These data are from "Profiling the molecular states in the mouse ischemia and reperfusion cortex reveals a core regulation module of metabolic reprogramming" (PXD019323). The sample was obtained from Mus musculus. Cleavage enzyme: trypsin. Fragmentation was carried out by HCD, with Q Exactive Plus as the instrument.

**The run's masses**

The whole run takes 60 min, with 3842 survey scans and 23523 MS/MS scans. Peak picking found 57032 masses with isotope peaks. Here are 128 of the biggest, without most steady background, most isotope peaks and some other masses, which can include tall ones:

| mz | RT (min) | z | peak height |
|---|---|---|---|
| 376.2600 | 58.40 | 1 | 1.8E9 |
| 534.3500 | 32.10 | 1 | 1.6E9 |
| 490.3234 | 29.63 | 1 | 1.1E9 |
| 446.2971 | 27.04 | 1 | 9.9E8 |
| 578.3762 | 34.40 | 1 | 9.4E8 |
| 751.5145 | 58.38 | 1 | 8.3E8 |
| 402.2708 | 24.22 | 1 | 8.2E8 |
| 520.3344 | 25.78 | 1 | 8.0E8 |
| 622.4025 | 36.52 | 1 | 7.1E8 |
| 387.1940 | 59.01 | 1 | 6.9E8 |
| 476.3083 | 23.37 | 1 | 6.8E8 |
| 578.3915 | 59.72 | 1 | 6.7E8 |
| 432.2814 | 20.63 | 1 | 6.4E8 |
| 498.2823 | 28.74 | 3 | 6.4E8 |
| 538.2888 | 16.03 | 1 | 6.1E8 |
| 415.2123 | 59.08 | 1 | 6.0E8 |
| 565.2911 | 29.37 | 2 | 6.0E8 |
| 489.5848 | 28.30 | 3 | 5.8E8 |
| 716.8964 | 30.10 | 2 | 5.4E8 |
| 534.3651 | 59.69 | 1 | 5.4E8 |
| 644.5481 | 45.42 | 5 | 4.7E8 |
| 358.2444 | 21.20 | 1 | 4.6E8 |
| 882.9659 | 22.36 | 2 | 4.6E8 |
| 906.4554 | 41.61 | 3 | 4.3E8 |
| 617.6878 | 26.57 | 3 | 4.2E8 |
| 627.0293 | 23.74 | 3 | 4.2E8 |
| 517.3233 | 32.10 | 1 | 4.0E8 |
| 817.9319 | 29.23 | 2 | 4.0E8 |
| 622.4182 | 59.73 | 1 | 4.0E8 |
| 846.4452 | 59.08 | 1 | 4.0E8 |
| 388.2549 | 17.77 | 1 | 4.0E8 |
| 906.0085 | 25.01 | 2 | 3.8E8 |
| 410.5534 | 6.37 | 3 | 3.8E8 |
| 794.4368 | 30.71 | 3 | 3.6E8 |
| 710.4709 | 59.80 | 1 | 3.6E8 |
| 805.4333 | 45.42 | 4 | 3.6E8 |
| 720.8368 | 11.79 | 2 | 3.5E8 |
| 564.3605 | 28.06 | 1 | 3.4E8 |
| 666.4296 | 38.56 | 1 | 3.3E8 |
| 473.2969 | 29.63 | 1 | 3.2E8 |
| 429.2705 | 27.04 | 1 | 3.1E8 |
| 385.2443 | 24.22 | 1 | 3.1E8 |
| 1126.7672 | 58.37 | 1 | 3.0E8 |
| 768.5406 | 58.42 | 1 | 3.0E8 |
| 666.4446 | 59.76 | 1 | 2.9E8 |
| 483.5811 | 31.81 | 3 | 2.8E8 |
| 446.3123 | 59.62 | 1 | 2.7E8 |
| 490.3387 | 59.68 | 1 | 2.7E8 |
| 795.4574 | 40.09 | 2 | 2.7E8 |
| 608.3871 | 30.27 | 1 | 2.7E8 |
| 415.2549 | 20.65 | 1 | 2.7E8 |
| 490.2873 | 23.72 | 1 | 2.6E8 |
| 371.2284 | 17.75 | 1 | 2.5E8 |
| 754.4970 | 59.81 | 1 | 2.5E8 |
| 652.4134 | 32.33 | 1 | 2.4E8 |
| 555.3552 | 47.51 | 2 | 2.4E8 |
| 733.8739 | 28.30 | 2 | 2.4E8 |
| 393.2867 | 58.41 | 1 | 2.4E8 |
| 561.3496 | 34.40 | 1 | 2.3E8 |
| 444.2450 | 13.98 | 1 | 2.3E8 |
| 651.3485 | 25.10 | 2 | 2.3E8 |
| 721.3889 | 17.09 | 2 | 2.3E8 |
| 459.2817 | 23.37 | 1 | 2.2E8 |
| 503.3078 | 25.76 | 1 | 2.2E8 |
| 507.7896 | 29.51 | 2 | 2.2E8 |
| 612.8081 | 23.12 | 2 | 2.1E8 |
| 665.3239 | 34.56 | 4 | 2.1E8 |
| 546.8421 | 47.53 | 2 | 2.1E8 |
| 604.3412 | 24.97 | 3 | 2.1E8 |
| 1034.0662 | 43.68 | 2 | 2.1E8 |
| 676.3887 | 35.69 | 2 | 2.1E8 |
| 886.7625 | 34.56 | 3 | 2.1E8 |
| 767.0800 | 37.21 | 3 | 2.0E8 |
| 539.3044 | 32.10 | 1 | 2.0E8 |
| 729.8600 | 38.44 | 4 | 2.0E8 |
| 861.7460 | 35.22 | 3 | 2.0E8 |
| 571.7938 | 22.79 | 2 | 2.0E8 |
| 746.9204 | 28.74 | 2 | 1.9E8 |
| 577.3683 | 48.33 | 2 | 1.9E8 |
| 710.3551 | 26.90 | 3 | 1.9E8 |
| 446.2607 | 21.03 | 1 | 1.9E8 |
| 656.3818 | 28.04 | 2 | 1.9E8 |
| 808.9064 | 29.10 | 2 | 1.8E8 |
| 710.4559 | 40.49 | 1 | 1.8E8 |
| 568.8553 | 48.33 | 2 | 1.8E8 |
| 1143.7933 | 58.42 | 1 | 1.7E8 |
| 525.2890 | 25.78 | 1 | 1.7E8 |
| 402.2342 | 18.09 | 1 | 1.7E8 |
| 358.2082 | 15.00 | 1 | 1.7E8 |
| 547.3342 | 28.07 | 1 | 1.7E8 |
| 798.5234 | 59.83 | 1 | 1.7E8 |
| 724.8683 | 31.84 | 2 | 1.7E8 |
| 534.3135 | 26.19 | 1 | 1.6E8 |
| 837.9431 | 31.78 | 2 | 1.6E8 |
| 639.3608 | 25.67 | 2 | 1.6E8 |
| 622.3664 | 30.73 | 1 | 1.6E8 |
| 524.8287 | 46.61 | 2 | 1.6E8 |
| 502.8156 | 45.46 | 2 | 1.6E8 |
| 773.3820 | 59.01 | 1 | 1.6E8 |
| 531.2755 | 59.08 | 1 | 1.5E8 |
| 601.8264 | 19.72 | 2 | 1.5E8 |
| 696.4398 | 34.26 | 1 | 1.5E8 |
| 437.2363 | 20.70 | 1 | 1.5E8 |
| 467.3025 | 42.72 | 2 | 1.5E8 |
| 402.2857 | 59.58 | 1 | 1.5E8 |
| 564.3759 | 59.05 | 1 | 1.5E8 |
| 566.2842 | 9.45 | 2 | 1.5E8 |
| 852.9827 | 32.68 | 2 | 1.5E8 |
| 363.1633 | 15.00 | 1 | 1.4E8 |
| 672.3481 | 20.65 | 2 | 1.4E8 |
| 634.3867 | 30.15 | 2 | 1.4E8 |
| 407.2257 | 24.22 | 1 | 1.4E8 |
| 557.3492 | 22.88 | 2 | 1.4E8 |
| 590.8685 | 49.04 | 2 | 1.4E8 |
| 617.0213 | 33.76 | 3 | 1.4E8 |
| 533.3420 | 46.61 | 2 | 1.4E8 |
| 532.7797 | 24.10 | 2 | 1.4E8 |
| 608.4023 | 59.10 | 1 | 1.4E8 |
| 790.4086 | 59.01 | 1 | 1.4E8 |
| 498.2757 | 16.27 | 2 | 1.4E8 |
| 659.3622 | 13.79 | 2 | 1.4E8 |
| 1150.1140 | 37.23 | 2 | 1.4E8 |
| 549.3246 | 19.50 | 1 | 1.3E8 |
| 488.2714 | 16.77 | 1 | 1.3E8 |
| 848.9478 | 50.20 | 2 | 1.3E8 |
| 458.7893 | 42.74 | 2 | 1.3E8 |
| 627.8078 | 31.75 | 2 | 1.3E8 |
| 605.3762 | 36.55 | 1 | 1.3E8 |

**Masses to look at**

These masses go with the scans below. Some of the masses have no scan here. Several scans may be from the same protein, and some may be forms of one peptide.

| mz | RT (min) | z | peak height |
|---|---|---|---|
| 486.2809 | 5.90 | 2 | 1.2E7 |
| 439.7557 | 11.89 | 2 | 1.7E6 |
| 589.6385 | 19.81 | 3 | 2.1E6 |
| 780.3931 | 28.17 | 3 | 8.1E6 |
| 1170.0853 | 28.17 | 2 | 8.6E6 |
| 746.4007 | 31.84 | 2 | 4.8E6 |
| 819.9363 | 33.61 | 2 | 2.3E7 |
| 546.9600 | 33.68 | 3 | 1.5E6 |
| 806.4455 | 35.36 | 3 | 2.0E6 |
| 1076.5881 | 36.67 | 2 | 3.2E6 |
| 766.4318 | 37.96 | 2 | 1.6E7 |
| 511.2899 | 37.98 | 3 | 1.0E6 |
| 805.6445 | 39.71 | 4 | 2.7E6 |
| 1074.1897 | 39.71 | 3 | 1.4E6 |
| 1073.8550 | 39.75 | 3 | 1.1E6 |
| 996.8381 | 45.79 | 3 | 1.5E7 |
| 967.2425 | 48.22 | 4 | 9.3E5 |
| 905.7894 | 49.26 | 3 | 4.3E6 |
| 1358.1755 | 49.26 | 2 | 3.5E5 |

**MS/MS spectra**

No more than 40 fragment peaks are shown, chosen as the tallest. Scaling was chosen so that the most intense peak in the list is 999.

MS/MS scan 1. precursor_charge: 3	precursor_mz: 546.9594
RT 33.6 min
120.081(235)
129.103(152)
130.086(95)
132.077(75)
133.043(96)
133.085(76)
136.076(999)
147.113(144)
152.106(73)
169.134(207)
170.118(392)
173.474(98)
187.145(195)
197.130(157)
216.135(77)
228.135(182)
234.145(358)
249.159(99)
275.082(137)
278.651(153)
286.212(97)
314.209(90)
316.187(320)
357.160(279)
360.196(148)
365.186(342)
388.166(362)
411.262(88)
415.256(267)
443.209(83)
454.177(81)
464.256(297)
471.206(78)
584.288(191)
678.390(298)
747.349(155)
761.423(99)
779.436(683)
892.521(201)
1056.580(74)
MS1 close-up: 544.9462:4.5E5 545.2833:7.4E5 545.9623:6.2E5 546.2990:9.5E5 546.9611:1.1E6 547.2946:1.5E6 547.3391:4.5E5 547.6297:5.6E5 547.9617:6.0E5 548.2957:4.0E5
Sequences that fit:
- INC[Carbamidomethyl]PVYITK[hydroxyisobutyryl]VMSK - 90%
Interpreted peaks: {"129.103": "y1-H2O+", "130.086": "y1-NH3+", "133.043": "imm C(cam)", "136.076": "imm Y", "147.113": "y1+", "169.134": "internal PV-CO", "197.130": "internal PV", "216.135": "y2-H2O+", "228.135": "b2+", "234.145": "y2+", "275.082": "internal NC[Carbamidomethyl]", "286.212": "internal K[hydroxyisobutyryl]V-CO", "314.209": "internal K[hydroxyisobutyryl]V", "316.187": "internal TK[hydroxyisobutyryl]", "357.160": "internal C[Carbamidomethyl]PV", "365.186": "y3+", "388.166": "b3+", "415.256": "internal TK[hydroxyisobutyryl]V", "464.256": "y4+", "471.206": "internal NC[Carbamidomethyl]PV", "584.288": "b5+", "678.390": "y5+", "747.349": "b6+", "761.423": "y6-H2O+", "779.436": "y6+", "892.521": "y7+"}

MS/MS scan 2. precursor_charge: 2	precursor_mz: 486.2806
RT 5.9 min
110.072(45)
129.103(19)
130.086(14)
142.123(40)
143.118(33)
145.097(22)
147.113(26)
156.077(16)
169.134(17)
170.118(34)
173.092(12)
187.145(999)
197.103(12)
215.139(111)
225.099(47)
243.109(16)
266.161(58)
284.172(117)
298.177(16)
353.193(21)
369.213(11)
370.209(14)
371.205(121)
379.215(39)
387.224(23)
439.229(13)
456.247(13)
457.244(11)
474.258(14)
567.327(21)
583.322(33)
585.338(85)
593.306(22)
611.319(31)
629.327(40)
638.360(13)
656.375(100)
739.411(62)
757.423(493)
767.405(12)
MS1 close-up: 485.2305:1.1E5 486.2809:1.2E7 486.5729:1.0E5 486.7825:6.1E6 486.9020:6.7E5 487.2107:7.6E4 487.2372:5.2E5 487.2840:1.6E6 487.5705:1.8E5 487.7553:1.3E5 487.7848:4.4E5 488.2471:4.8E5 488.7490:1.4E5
Sequences that fit:
- TITAK[hydroxyisobutyryl]SHK - 90%
Interpreted peaks: {"110.072": "imm H", "129.103": "y1-H2O+", "130.086": "y1-NH3+", "145.097": "internal TA-CO", "147.113": "y1+", "173.092": "internal TA", "187.145": "a2+", "197.103": "internal SH-CO", "215.139": "b2+", "225.099": "internal SH", "266.161": "y2-H2O+", "284.172": "y2+", "298.177": "b3-H2O+", "353.193": "y3-H2O+", "369.213": "b4-H2O+", "370.209": "y6-H2O++", "371.205": "y3+", "379.215": "y6++", "387.224": "b4+", "439.229": "internal K[hydroxyisobutyryl]SH", "474.258": "internal TAK[hydroxyisobutyryl]S", "567.327": "y4-H2O+", "585.338": "y4+", "638.360": "y5-H2O+", "656.375": "y5+", "739.411": "y6-H2O+", "757.423": "y6+"}

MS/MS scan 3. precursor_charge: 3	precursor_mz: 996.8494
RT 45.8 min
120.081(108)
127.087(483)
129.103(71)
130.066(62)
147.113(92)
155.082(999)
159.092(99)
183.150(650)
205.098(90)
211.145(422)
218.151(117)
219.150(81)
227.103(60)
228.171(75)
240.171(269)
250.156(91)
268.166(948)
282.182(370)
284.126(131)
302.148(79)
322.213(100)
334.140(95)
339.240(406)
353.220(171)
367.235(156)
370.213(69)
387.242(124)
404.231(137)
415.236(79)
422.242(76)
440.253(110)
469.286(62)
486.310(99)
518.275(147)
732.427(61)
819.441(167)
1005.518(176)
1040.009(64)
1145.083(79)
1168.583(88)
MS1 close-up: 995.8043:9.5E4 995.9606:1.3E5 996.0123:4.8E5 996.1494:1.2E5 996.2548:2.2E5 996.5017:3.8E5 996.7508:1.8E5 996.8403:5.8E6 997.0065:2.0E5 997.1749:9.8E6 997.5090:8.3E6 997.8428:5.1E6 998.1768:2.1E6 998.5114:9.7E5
Sequences that fit:
- GPLVFGEPIAASLGTDGTHYWSK[hydroxyisobutyryl]NWAK - 40%
- anything else - 60%
Interpreted peaks: {"120.081": "imm F", "127.087": "a2+", "129.103": "y1-H2O+", "147.113": "y1+", "155.082": "b2+", "159.092": "imm W", "183.150": "internal PL-CO", "205.098": "internal FG", "211.145": "internal PL", "218.151": "y2+", "227.103": "internal EP", "240.171": "a3+", "250.156": "b3-H2O+", "268.166": "b3+", "282.182": "internal PIA", "284.126": "internal GEP", "334.140": "internal FGE", "339.240": "a4+", "353.220": "internal PIAA", "367.235": "b4+", "404.231": "y3+", "440.253": "internal PIAAS", "518.275": "y4+", "819.441": "y6+", "1005.518": "y7+", "1040.009": "y18++", "1145.083": "y20++", "1168.583": "y8+"}

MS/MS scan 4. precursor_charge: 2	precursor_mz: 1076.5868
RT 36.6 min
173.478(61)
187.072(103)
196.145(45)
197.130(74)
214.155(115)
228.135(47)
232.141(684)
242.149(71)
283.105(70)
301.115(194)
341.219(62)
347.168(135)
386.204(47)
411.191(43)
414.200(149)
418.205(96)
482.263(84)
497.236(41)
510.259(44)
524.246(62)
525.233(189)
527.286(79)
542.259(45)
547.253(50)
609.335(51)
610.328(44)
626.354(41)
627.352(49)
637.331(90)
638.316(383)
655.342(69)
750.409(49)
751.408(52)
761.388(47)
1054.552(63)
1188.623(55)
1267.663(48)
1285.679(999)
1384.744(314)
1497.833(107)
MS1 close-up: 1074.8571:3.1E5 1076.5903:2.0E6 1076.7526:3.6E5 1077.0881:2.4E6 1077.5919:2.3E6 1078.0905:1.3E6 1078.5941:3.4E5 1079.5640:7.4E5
Sequences that fit:
- QIGENLIVPGGVK[hydroxyisobutyryl]TIEAN[Deamidated]GR - 40%
- anything else - 60%
Interpreted peaks: {"187.072": "internal GE", "197.130": "internal VP", "214.155": "a2+", "228.135": "internal NL", "232.141": "y2+", "242.149": "b2+", "283.105": "internal GEN-H2O", "301.115": "internal GEN", "341.219": "internal NLI", "347.168": "y3+", "411.191": "b4-NH3+", "414.200": "internal IGEN", "418.205": "y4+", "524.246": "b5-H2O+", "525.233": "b5-NH3+", "542.259": "b5+", "547.253": "y5+", "626.354": "internal PGGVK[hydroxyisobutyryl]T", "637.331": "b6-H2O+", "638.316": "b6-NH3+", "655.342": "b6+", "750.409": "b7-H2O+", "751.408": "b7-NH3+", "761.388": "y7+", "1188.623": "y11+", "1267.663": "y12-H2O+", "1285.679": "y12+", "1384.744": "y13+", "1497.833": "y14+"}

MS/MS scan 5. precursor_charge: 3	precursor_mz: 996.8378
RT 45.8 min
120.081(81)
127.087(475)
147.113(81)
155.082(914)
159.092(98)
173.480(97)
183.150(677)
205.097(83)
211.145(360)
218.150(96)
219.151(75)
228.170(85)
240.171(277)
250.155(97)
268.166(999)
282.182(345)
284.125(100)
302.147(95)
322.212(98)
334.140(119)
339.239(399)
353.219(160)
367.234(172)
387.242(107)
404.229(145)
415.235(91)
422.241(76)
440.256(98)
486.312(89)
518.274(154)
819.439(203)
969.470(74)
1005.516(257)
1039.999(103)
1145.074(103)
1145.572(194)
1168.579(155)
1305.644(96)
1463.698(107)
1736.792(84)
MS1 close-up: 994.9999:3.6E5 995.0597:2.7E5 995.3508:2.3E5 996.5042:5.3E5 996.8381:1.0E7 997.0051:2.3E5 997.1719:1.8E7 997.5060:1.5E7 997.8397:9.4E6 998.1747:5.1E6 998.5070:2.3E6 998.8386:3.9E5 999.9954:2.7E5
Sequences that fit:
- GPLVFGEPIAASLGTDGTHYWSK[hydroxyisobutyryl]NWAK - 90%
Interpreted peaks: {"120.081": "imm F", "127.087": "a2+", "147.113": "y1+", "155.082": "b2+", "159.092": "imm W", "183.150": "internal PL-CO", "205.097": "internal FG", "211.145": "internal PL", "218.150": "y2+", "240.171": "a3+", "250.155": "b3-H2O+", "268.166": "b3+", "282.182": "internal PIA", "284.125": "internal GEP", "334.140": "internal FGE", "339.239": "a4+", "353.219": "internal PIAA", "367.234": "b4+", "404.229": "y3+", "518.274": "y4+", "819.439": "y6+", "1005.516": "y7+", "1039.999": "y18++", "1145.074": "y20++", "1145.572": "y20++ iso1", "1168.579": "y8+", "1305.644": "y9+", "1463.698": "y11+", "1736.792": "y14+"}

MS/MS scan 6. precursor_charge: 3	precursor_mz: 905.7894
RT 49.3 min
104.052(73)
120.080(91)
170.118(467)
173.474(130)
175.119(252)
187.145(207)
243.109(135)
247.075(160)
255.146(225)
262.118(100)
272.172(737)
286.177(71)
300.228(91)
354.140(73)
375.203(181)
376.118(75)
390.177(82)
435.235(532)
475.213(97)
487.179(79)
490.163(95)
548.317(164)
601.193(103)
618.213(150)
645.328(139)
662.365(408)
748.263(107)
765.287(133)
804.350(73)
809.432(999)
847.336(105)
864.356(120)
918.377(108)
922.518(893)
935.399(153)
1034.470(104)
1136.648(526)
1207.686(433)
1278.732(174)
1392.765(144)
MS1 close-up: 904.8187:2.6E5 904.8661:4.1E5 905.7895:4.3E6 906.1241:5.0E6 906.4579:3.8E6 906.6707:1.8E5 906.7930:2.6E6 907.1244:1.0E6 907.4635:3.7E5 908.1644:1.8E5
Sequences that fit:
- MDENQFVAVTSTNAAK[hydroxyisobutyryl]IFNLYPR - 90%
Interpreted peaks: {"104.052": "imm M", "120.080": "imm F", "175.119": "y1+", "243.109": "internal NQ", "247.075": "b2+", "255.146": "y2-NH3+", "262.118": "internal FN", "272.172": "y2+", "286.177": "internal AK[hydroxyisobutyryl]", "375.203": "internal QFV", "376.118": "b3+", "390.177": "internal NQF", "435.235": "y3+", "487.179": "internal DENQ", "490.163": "b4+", "548.317": "y4+", "601.193": "b5-NH3+", "618.213": "b5+", "645.328": "y5-NH3+", "662.365": "y5+", "748.263": "b6-NH3+", "765.287": "b6+", "809.432": "y6+", "847.336": "b7-NH3+", "864.356": "b7+", "918.377": "b8-NH3+", "922.518": "y7+", "935.399": "b8+", "1034.470": "b9+", "1136.648": "y8+", "1207.686": "y9+", "1278.732": "y10+", "1392.765": "y11+"}

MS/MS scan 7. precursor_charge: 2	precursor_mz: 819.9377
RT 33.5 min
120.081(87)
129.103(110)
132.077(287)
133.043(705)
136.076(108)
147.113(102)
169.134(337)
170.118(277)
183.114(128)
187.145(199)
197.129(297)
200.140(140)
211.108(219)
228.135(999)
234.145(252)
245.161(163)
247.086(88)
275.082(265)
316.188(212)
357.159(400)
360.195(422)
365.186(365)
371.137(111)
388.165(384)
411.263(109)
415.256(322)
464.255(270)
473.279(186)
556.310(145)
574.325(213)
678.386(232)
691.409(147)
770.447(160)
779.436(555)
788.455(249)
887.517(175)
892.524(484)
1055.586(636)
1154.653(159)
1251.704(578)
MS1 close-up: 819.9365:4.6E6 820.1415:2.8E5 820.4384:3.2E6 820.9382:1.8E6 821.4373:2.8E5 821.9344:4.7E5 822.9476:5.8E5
Same neutral mass as scan 1, in a different charge state and at about the same time. Recurring here: scan 1's b3+, y1+, y2+, y3+, y4+, y5+, y6+ and y7+.
Sequences that fit:
- INC[Carbamidomethyl]PVYITK[hydroxyisobutyryl]VMSK - 90%
Interpreted peaks: {"129.103": "y1-H2O+", "133.043": "imm C(cam)", "136.076": "imm Y", "147.113": "y1+", "169.134": "internal PV-CO", "197.129": "internal PV", "200.140": "a2+", "211.108": "b2-NH3+", "228.135": "b2+", "234.145": "y2+", "247.086": "internal NC[Carbamidomethyl]-CO", "275.082": "internal NC[Carbamidomethyl]", "316.188": "internal TK[hydroxyisobutyryl]", "357.159": "internal C[Carbamidomethyl]PV", "360.195": "internal PVY", "365.186": "y3+", "371.137": "b3-NH3+", "388.165": "b3+", "415.256": "internal TK[hydroxyisobutyryl]V", "464.255": "y4+", "473.279": "internal PVYI", "574.325": "internal PVYIT", "678.386": "y5+", "779.436": "y6+", "788.455": "internal PVYITK[hydroxyisobutyryl]", "892.524": "y7+", "1055.586": "y8+", "1154.653": "y9+", "1251.704": "y10+"}

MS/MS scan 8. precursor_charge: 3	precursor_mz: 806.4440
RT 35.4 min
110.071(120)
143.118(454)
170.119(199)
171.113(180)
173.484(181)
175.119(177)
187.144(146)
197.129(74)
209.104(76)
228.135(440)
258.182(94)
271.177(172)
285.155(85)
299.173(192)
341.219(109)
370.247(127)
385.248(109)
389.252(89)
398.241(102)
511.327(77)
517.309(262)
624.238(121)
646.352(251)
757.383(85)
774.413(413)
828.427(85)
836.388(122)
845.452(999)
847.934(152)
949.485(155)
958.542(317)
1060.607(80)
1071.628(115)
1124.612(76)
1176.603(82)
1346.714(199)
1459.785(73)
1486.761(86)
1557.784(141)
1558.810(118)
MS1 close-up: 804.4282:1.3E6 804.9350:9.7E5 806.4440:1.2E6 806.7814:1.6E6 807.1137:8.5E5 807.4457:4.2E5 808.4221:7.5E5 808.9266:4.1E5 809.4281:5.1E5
Sequences that fit:
- GLGAVILVHAENGDLIAQEQK[hydroxyisobutyryl]R - 90%
Interpreted peaks: {"110.071": "imm H", "143.118": "a2+", "171.113": "b2+", "175.119": "y1+", "209.104": "internal HA", "228.135": "b3+", "271.177": "a4+", "299.173": "b4+", "341.219": "internal LGAV", "370.247": "a5+", "389.252": "y2+", "398.241": "b5+", "511.327": "b6+", "517.309": "y3+", "646.352": "y4+", "757.383": "y5-NH3+", "774.413": "y5+", "828.427": "y6-NH3+", "845.452": "y6+", "847.934": "y14++", "958.542": "y7+", "1060.607": "b11+", "1071.628": "y8+", "1346.714": "b14+", "1459.785": "b15+", "1486.761": "y12+", "1557.784": "y13+"}

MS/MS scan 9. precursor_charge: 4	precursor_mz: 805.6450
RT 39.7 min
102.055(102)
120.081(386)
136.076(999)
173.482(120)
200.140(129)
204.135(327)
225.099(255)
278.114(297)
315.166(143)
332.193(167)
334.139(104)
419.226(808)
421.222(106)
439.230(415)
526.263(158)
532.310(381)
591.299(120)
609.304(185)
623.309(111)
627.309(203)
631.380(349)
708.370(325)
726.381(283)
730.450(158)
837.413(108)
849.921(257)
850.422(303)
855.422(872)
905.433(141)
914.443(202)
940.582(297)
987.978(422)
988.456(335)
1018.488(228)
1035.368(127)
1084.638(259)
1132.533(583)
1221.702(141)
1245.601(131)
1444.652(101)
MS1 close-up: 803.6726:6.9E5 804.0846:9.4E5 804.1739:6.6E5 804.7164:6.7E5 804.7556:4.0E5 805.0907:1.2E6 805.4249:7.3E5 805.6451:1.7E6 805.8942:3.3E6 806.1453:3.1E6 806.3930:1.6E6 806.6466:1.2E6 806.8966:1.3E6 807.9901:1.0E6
Sequences that fit:
- SHK[hydroxyisobutyryl]STVEYNIFEGMEC[Carbamidomethyl]HGSPLVVISQGK - 90%
Interpreted peaks: {"102.055": "imm E", "120.081": "imm F", "136.076": "imm Y", "204.135": "y2+", "225.099": "b2+", "278.114": "internal YN", "315.166": "y3-NH3+", "332.193": "y3+", "334.139": "internal FEG", "419.226": "y4+", "421.222": "b3-H2O+", "439.230": "b3+", "526.263": "b4+", "532.310": "y5+", "609.304": "b5-H2O+", "623.309": "b10++", "627.309": "b5+", "631.380": "y6+", "708.370": "b6-H2O+", "726.381": "b6+", "730.450": "y7+", "837.413": "b7-H2O+", "849.921": "y16++", "850.422": "y16++ iso1", "855.422": "b7+", "905.433": "y17-H2O++", "914.443": "y17++", "940.582": "y9+", "987.978": "y18++", "1018.488": "b8+", "1084.638": "y11+", "1132.533": "b9+", "1221.702": "y12+", "1245.601": "b10+"}

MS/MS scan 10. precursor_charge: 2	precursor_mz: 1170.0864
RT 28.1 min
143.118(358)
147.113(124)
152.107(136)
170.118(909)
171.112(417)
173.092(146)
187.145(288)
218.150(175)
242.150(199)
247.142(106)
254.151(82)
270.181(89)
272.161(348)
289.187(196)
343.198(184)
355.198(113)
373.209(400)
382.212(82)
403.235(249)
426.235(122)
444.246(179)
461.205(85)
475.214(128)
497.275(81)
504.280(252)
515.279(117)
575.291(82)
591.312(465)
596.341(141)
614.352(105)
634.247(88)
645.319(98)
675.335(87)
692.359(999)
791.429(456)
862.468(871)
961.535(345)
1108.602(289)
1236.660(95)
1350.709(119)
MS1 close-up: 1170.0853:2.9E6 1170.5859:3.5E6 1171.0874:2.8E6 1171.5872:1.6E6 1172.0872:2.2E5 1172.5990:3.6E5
Sequences that fit:
- AVATGK[hydroxyisobutyryl]MDENQFVAVTSTNAAK - 90%
Interpreted peaks: {"143.118": "a2+", "147.113": "y1+", "171.112": "b2+", "173.092": "internal AT", "218.150": "y2+", "242.150": "b3+", "270.181": "internal VAV", "272.161": "y3-NH3+", "289.187": "y3+", "343.198": "b4+", "355.198": "internal TGK[hydroxyisobutyryl]-H2O", "373.209": "internal TGK[hydroxyisobutyryl]", "382.212": "b5-H2O+", "403.235": "y4+", "444.246": "internal ATGK[hydroxyisobutyryl]", "461.205": "internal K[hydroxyisobutyryl]MD", "504.280": "y5+", "591.312": "y6+", "596.341": "b6-H2O+", "614.352": "b6+", "675.335": "y7-NH3+", "692.359": "y7+", "791.429": "y8+", "862.468": "y9+", "961.535": "y10+", "1108.602": "y11+", "1236.660": "y12+", "1350.709": "y13+"}

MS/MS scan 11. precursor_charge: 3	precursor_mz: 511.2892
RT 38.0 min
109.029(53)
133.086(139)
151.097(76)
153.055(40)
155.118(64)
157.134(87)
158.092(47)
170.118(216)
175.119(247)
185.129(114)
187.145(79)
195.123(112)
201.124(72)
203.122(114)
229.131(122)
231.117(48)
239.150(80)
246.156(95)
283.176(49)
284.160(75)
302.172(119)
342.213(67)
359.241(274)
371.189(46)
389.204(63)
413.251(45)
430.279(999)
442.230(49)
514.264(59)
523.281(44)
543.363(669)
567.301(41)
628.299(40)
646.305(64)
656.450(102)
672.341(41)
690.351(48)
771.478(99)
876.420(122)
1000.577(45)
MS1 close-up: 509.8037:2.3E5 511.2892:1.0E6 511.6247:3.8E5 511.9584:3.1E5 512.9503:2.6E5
Sequences that fit:
- VMSK[hydroxyisobutyryl]SAADIIALAR - 90%
Interpreted peaks: {"157.134": "internal IA-CO", "158.092": "y1-NH3+", "175.119": "y1+", "185.129": "internal IA", "203.122": "a2+", "229.131": "y2-NH3+", "231.117": "b2+", "246.156": "y2+", "284.160": "internal SK[hydroxyisobutyryl]-H2O", "302.172": "internal SK[hydroxyisobutyryl]", "342.213": "y3-NH3+", "359.241": "y3+", "389.204": "internal SK[hydroxyisobutyryl]S", "413.251": "y4-NH3+", "430.279": "y4+", "543.363": "y5+", "656.450": "y6+", "672.341": "b6-H2O+", "690.351": "b6+", "771.478": "y7+", "876.420": "b8+", "1000.577": "y10+"}

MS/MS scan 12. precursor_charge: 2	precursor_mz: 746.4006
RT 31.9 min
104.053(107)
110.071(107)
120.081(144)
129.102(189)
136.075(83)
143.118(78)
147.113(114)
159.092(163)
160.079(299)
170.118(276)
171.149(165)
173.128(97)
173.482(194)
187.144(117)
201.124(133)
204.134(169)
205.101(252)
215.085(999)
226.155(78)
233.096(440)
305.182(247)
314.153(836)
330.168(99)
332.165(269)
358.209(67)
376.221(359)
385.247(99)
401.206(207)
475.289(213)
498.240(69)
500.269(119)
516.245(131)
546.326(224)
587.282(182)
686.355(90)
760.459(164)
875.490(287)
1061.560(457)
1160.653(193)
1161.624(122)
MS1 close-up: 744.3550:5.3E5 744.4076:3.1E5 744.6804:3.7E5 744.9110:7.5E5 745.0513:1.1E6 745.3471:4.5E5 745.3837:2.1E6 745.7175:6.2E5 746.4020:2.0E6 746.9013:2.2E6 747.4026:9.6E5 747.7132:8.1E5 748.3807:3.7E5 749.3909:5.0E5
Sequences that fit:
- MTVVWDK[hydroxyisobutyryl]AVATGK - 90%
Interpreted peaks: {"104.053": "imm M", "129.102": "y1-H2O+", "147.113": "y1+", "159.092": "imm W", "173.128": "internal TV-CO", "201.124": "internal TV", "204.134": "y2+", "205.101": "a2+", "215.085": "b2-H2O+", "233.096": "b2+", "305.182": "y3+", "314.153": "b3-H2O+", "330.168": "internal DK[hydroxyisobutyryl]", "332.165": "b3+", "358.209": "y4-H2O+", "376.221": "y4+", "385.247": "internal K[hydroxyisobutyryl]AV", "401.206": "internal DK[hydroxyisobutyryl]A", "475.289": "y5+", "500.269": "internal DK[hydroxyisobutyryl]AV", "516.245": "internal WDK[hydroxyisobutyryl]", "546.326": "y6+", "587.282": "internal WDK[hydroxyisobutyryl]A", "760.459": "y7+", "875.490": "y8+", "1061.560": "y9+"}

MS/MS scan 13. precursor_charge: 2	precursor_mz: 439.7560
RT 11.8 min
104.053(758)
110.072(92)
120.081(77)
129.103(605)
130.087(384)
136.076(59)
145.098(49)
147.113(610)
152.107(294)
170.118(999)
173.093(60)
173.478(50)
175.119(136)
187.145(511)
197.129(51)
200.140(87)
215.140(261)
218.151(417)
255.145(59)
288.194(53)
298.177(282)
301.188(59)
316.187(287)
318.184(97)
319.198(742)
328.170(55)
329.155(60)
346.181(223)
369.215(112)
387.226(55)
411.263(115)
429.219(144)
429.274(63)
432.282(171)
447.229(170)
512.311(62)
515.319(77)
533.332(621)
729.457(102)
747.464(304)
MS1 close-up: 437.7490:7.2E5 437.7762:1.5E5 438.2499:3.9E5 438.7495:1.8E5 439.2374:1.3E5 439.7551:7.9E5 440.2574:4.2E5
Sequences that fit:
- MK[hydroxyisobutyryl]TITAK - 90%
Interpreted peaks: {"104.053": "imm M", "129.103": "y1-H2O+", "130.087": "y1-NH3+", "145.098": "internal TA-CO", "147.113": "y1+", "173.093": "internal TA", "187.145": "internal TI-CO", "197.129": "internal TI-H2O", "200.140": "y2-H2O+", "215.140": "internal TI", "218.151": "y2+", "288.194": "internal K[hydroxyisobutyryl]T-CO", "298.177": "internal K[hydroxyisobutyryl]T-H2O", "301.188": "y3-H2O+", "316.187": "internal K[hydroxyisobutyryl]T", "318.184": "a2+", "319.198": "y3+", "328.170": "b2-H2O+", "329.155": "b2-NH3+", "346.181": "b2+", "387.226": "internal TITA", "411.263": "internal K[hydroxyisobutyryl]TI-H2O", "429.219": "b3-H2O+", "429.274": "internal K[hydroxyisobutyryl]TI", "432.282": "y4+", "447.229": "b3+", "515.319": "y5-H2O+", "533.332": "y5+", "729.457": "y6-H2O+", "747.464": "y6+"}

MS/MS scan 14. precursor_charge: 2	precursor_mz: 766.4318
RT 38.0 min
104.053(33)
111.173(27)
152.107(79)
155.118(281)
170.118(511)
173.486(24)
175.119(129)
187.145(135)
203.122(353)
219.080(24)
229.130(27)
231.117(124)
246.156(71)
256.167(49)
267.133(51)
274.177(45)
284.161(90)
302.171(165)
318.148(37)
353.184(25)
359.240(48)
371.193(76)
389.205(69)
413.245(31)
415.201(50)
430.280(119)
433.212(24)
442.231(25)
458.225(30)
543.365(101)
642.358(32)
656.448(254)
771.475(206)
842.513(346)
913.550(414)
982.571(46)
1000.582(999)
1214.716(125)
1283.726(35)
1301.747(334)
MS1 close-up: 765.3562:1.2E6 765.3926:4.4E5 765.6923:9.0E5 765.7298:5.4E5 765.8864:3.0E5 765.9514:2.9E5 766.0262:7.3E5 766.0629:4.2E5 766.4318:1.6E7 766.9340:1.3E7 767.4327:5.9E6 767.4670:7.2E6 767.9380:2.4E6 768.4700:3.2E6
Same neutral mass as scan 11, at another charge and at about the same time. The peaks in common include that scan's y1+, y2+, y3+, y4+, y5+, y6+, y7+ and y10+.
Sequences that fit:
- VMSK[hydroxyisobutyryl]SAADIIALAR - 90%
Interpreted peaks: {"104.053": "imm M", "175.119": "y1+", "203.122": "a2+", "219.080": "internal MS", "229.130": "y2-NH3+", "231.117": "b2+", "246.156": "y2+", "256.167": "internal ALA", "274.177": "internal SK[hydroxyisobutyryl]-CO", "284.161": "internal SK[hydroxyisobutyryl]-H2O", "302.171": "internal SK[hydroxyisobutyryl]", "318.148": "b3+", "359.240": "y3+", "371.193": "internal AADI", "389.205": "internal SK[hydroxyisobutyryl]S", "415.201": "internal MSK[hydroxyisobutyryl]-H2O", "430.280": "y4+", "433.212": "internal MSK[hydroxyisobutyryl]", "543.365": "y5+", "656.448": "y6+", "771.475": "y7+", "842.513": "y8+", "913.550": "y9+", "982.571": "y10-H2O+", "1000.582": "y10+", "1214.716": "y11+", "1283.726": "y12-H2O+", "1301.747": "y12+"}

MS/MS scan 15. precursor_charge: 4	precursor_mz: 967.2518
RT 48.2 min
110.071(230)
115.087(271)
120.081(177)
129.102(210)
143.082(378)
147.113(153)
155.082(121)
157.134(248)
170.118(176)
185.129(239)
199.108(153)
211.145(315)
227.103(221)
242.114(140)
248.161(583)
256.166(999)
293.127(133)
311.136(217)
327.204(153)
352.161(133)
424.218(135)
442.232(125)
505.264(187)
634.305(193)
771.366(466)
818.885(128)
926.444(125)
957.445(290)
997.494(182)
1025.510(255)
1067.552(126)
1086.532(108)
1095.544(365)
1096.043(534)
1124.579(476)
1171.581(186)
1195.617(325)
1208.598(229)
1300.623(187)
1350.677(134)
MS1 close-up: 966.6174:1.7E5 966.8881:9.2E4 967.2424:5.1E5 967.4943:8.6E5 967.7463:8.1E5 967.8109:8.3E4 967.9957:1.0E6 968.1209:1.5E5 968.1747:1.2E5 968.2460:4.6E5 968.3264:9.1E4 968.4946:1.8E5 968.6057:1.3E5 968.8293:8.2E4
Sequences that fit:
- AALAGGTTMIIDHVVPEPGSSLLTSFEK[hydroxyisobutyryl]WHEAADTK - 40%
- anything else - 60%
Interpreted peaks: {"110.071": "imm H", "115.087": "a2+", "120.081": "imm F", "129.102": "y1-H2O+", "143.082": "b2+", "147.113": "y1+", "155.082": "internal PG", "157.134": "internal AL-CO", "185.129": "internal AL", "199.108": "internal PE-CO", "227.103": "internal PE", "242.114": "internal PGS", "248.161": "y2+", "256.166": "b3+", "327.204": "b4+", "352.161": "internal DHV", "442.232": "internal PGSSL", "505.264": "y5+", "634.305": "y6+", "771.366": "y7+", "957.445": "y8+", "1086.532": "y19-H2O++", "1095.544": "y19++", "1096.043": "y19++ iso1", "1171.581": "y9+", "1208.598": "y21++", "1300.623": "y10+"}

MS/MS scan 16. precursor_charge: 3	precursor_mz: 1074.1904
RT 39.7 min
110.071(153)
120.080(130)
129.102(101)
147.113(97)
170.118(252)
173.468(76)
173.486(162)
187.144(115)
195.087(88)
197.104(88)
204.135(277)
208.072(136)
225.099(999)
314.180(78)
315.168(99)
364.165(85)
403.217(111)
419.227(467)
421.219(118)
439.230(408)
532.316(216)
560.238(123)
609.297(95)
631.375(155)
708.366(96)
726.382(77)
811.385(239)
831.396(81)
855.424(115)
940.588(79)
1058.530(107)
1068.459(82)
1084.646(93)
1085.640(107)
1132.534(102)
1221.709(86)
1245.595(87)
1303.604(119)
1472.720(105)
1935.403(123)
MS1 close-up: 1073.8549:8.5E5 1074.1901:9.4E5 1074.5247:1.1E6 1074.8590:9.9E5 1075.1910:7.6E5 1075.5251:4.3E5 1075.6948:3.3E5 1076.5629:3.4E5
Sequences that fit:
- SHK[hydroxyisobutyryl]STVEYNIFEGMEC[Carbamidomethyl]HGSPLVVISQGK at M+1 - 90%
Interpreted peaks: {"110.071": "imm H", "120.080": "imm F", "129.102": "y1-H2O+", "147.113": "y1+", "195.087": "internal HG", "197.104": "a2+", "204.135": "y2+", "225.099": "b2+", "315.168": "y3-NH3+", "403.217": "internal K[hydroxyisobutyryl]ST", "419.227": "y4+", "421.219": "b3-H2O+", "439.230": "b3+", "532.316": "y5+", "609.297": "b5-H2O+", "631.375": "y6+", "708.366": "b6-H2O+", "726.382": "b6+", "855.424": "b7+", "940.588": "y9+", "1068.459": "b17++", "1084.646": "y11+", "1085.640": "y11+ iso1", "1132.534": "b9+", "1221.709": "y12+", "1245.595": "b10+"}

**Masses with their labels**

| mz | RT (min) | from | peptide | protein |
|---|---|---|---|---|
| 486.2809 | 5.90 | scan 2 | TITAK[hydroxyisobutyryl]SHK | Crmp1 |
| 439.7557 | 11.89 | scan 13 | MK[hydroxyisobutyryl]TITAK | Crmp1 |
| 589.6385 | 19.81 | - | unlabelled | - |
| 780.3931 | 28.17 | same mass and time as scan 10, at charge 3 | AVATGK[hydroxyisobutyryl]MDENQFVAVTSTNAAK | Crmp1 (or a close relative) |
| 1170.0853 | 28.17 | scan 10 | AVATGK[hydroxyisobutyryl]MDENQFVAVTSTNAAK | Crmp1 (or a close relative) |
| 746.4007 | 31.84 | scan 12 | MTVVWDK[hydroxyisobutyryl]AVATGK | Crmp1 |
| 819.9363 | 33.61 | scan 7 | INC[Carbamidomethyl]PVYITK[hydroxyisobutyryl]VMSK | Crmp1 |
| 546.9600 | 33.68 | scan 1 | INC[Carbamidomethyl]PVYITK[hydroxyisobutyryl]VMSK | Crmp1 |
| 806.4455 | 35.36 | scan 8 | GLGAVILVHAENGDLIAQEQK[hydroxyisobutyryl]R | Crmp1 |
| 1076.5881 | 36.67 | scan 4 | QIGENLIVPGGVK[hydroxyisobutyryl]TIEAN[Deamidated]GR (only a guess) | Crmp1, if the peptide is right |
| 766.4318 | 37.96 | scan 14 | VMSK[hydroxyisobutyryl]SAADIIALAR | Crmp1 |
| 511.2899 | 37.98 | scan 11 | VMSK[hydroxyisobutyryl]SAADIIALAR | Crmp1 |
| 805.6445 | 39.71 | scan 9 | SHK[hydroxyisobutyryl]STVEYNIFEGMEC[Carbamidomethyl]HGSPLVVISQGK | Crmp1 |
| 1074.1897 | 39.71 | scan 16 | SHK[hydroxyisobutyryl]STVEYNIFEGMEC[Carbamidomethyl]HGSPLVVISQGK at M+1 | Crmp1 |
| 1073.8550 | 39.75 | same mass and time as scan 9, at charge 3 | SHK[hydroxyisobutyryl]STVEYNIFEGMEC[Carbamidomethyl]HGSPLVVISQGK | Crmp1 |
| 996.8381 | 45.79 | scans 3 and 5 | GPLVFGEPIAASLGTDGTHYWSK[hydroxyisobutyryl]NWAK | Crmp1 |
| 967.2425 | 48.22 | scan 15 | AALAGGTTMIIDHVVPEPGSSLLTSFEK[hydroxyisobutyryl]WHEAADTK (only a guess) | Crmp1, if the peptide is right |
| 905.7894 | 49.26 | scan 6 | MDENQFVAVTSTNAAK[hydroxyisobutyryl]IFNLYPR | Crmp1 (or a close relative) |
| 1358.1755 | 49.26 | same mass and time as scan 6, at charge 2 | MDENQFVAVTSTNAAK[hydroxyisobutyryl]IFNLYPR | Crmp1 (or a close relative) |

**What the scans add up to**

- Scans 1, 2, 5, 6, 7, 8, 9, 10, 11, 12, 13, 14 and 16: 10 peptides of Dihydropyrimidinase-related protein 1 (Crmp1, P97427). These scans cover residues 190-211, 246-268, 271-297, 362-397 and 417-451 of its 572 residues. 2 of the peptides could also come from a close relative. Scans 3, 4 and 15 may belong here too.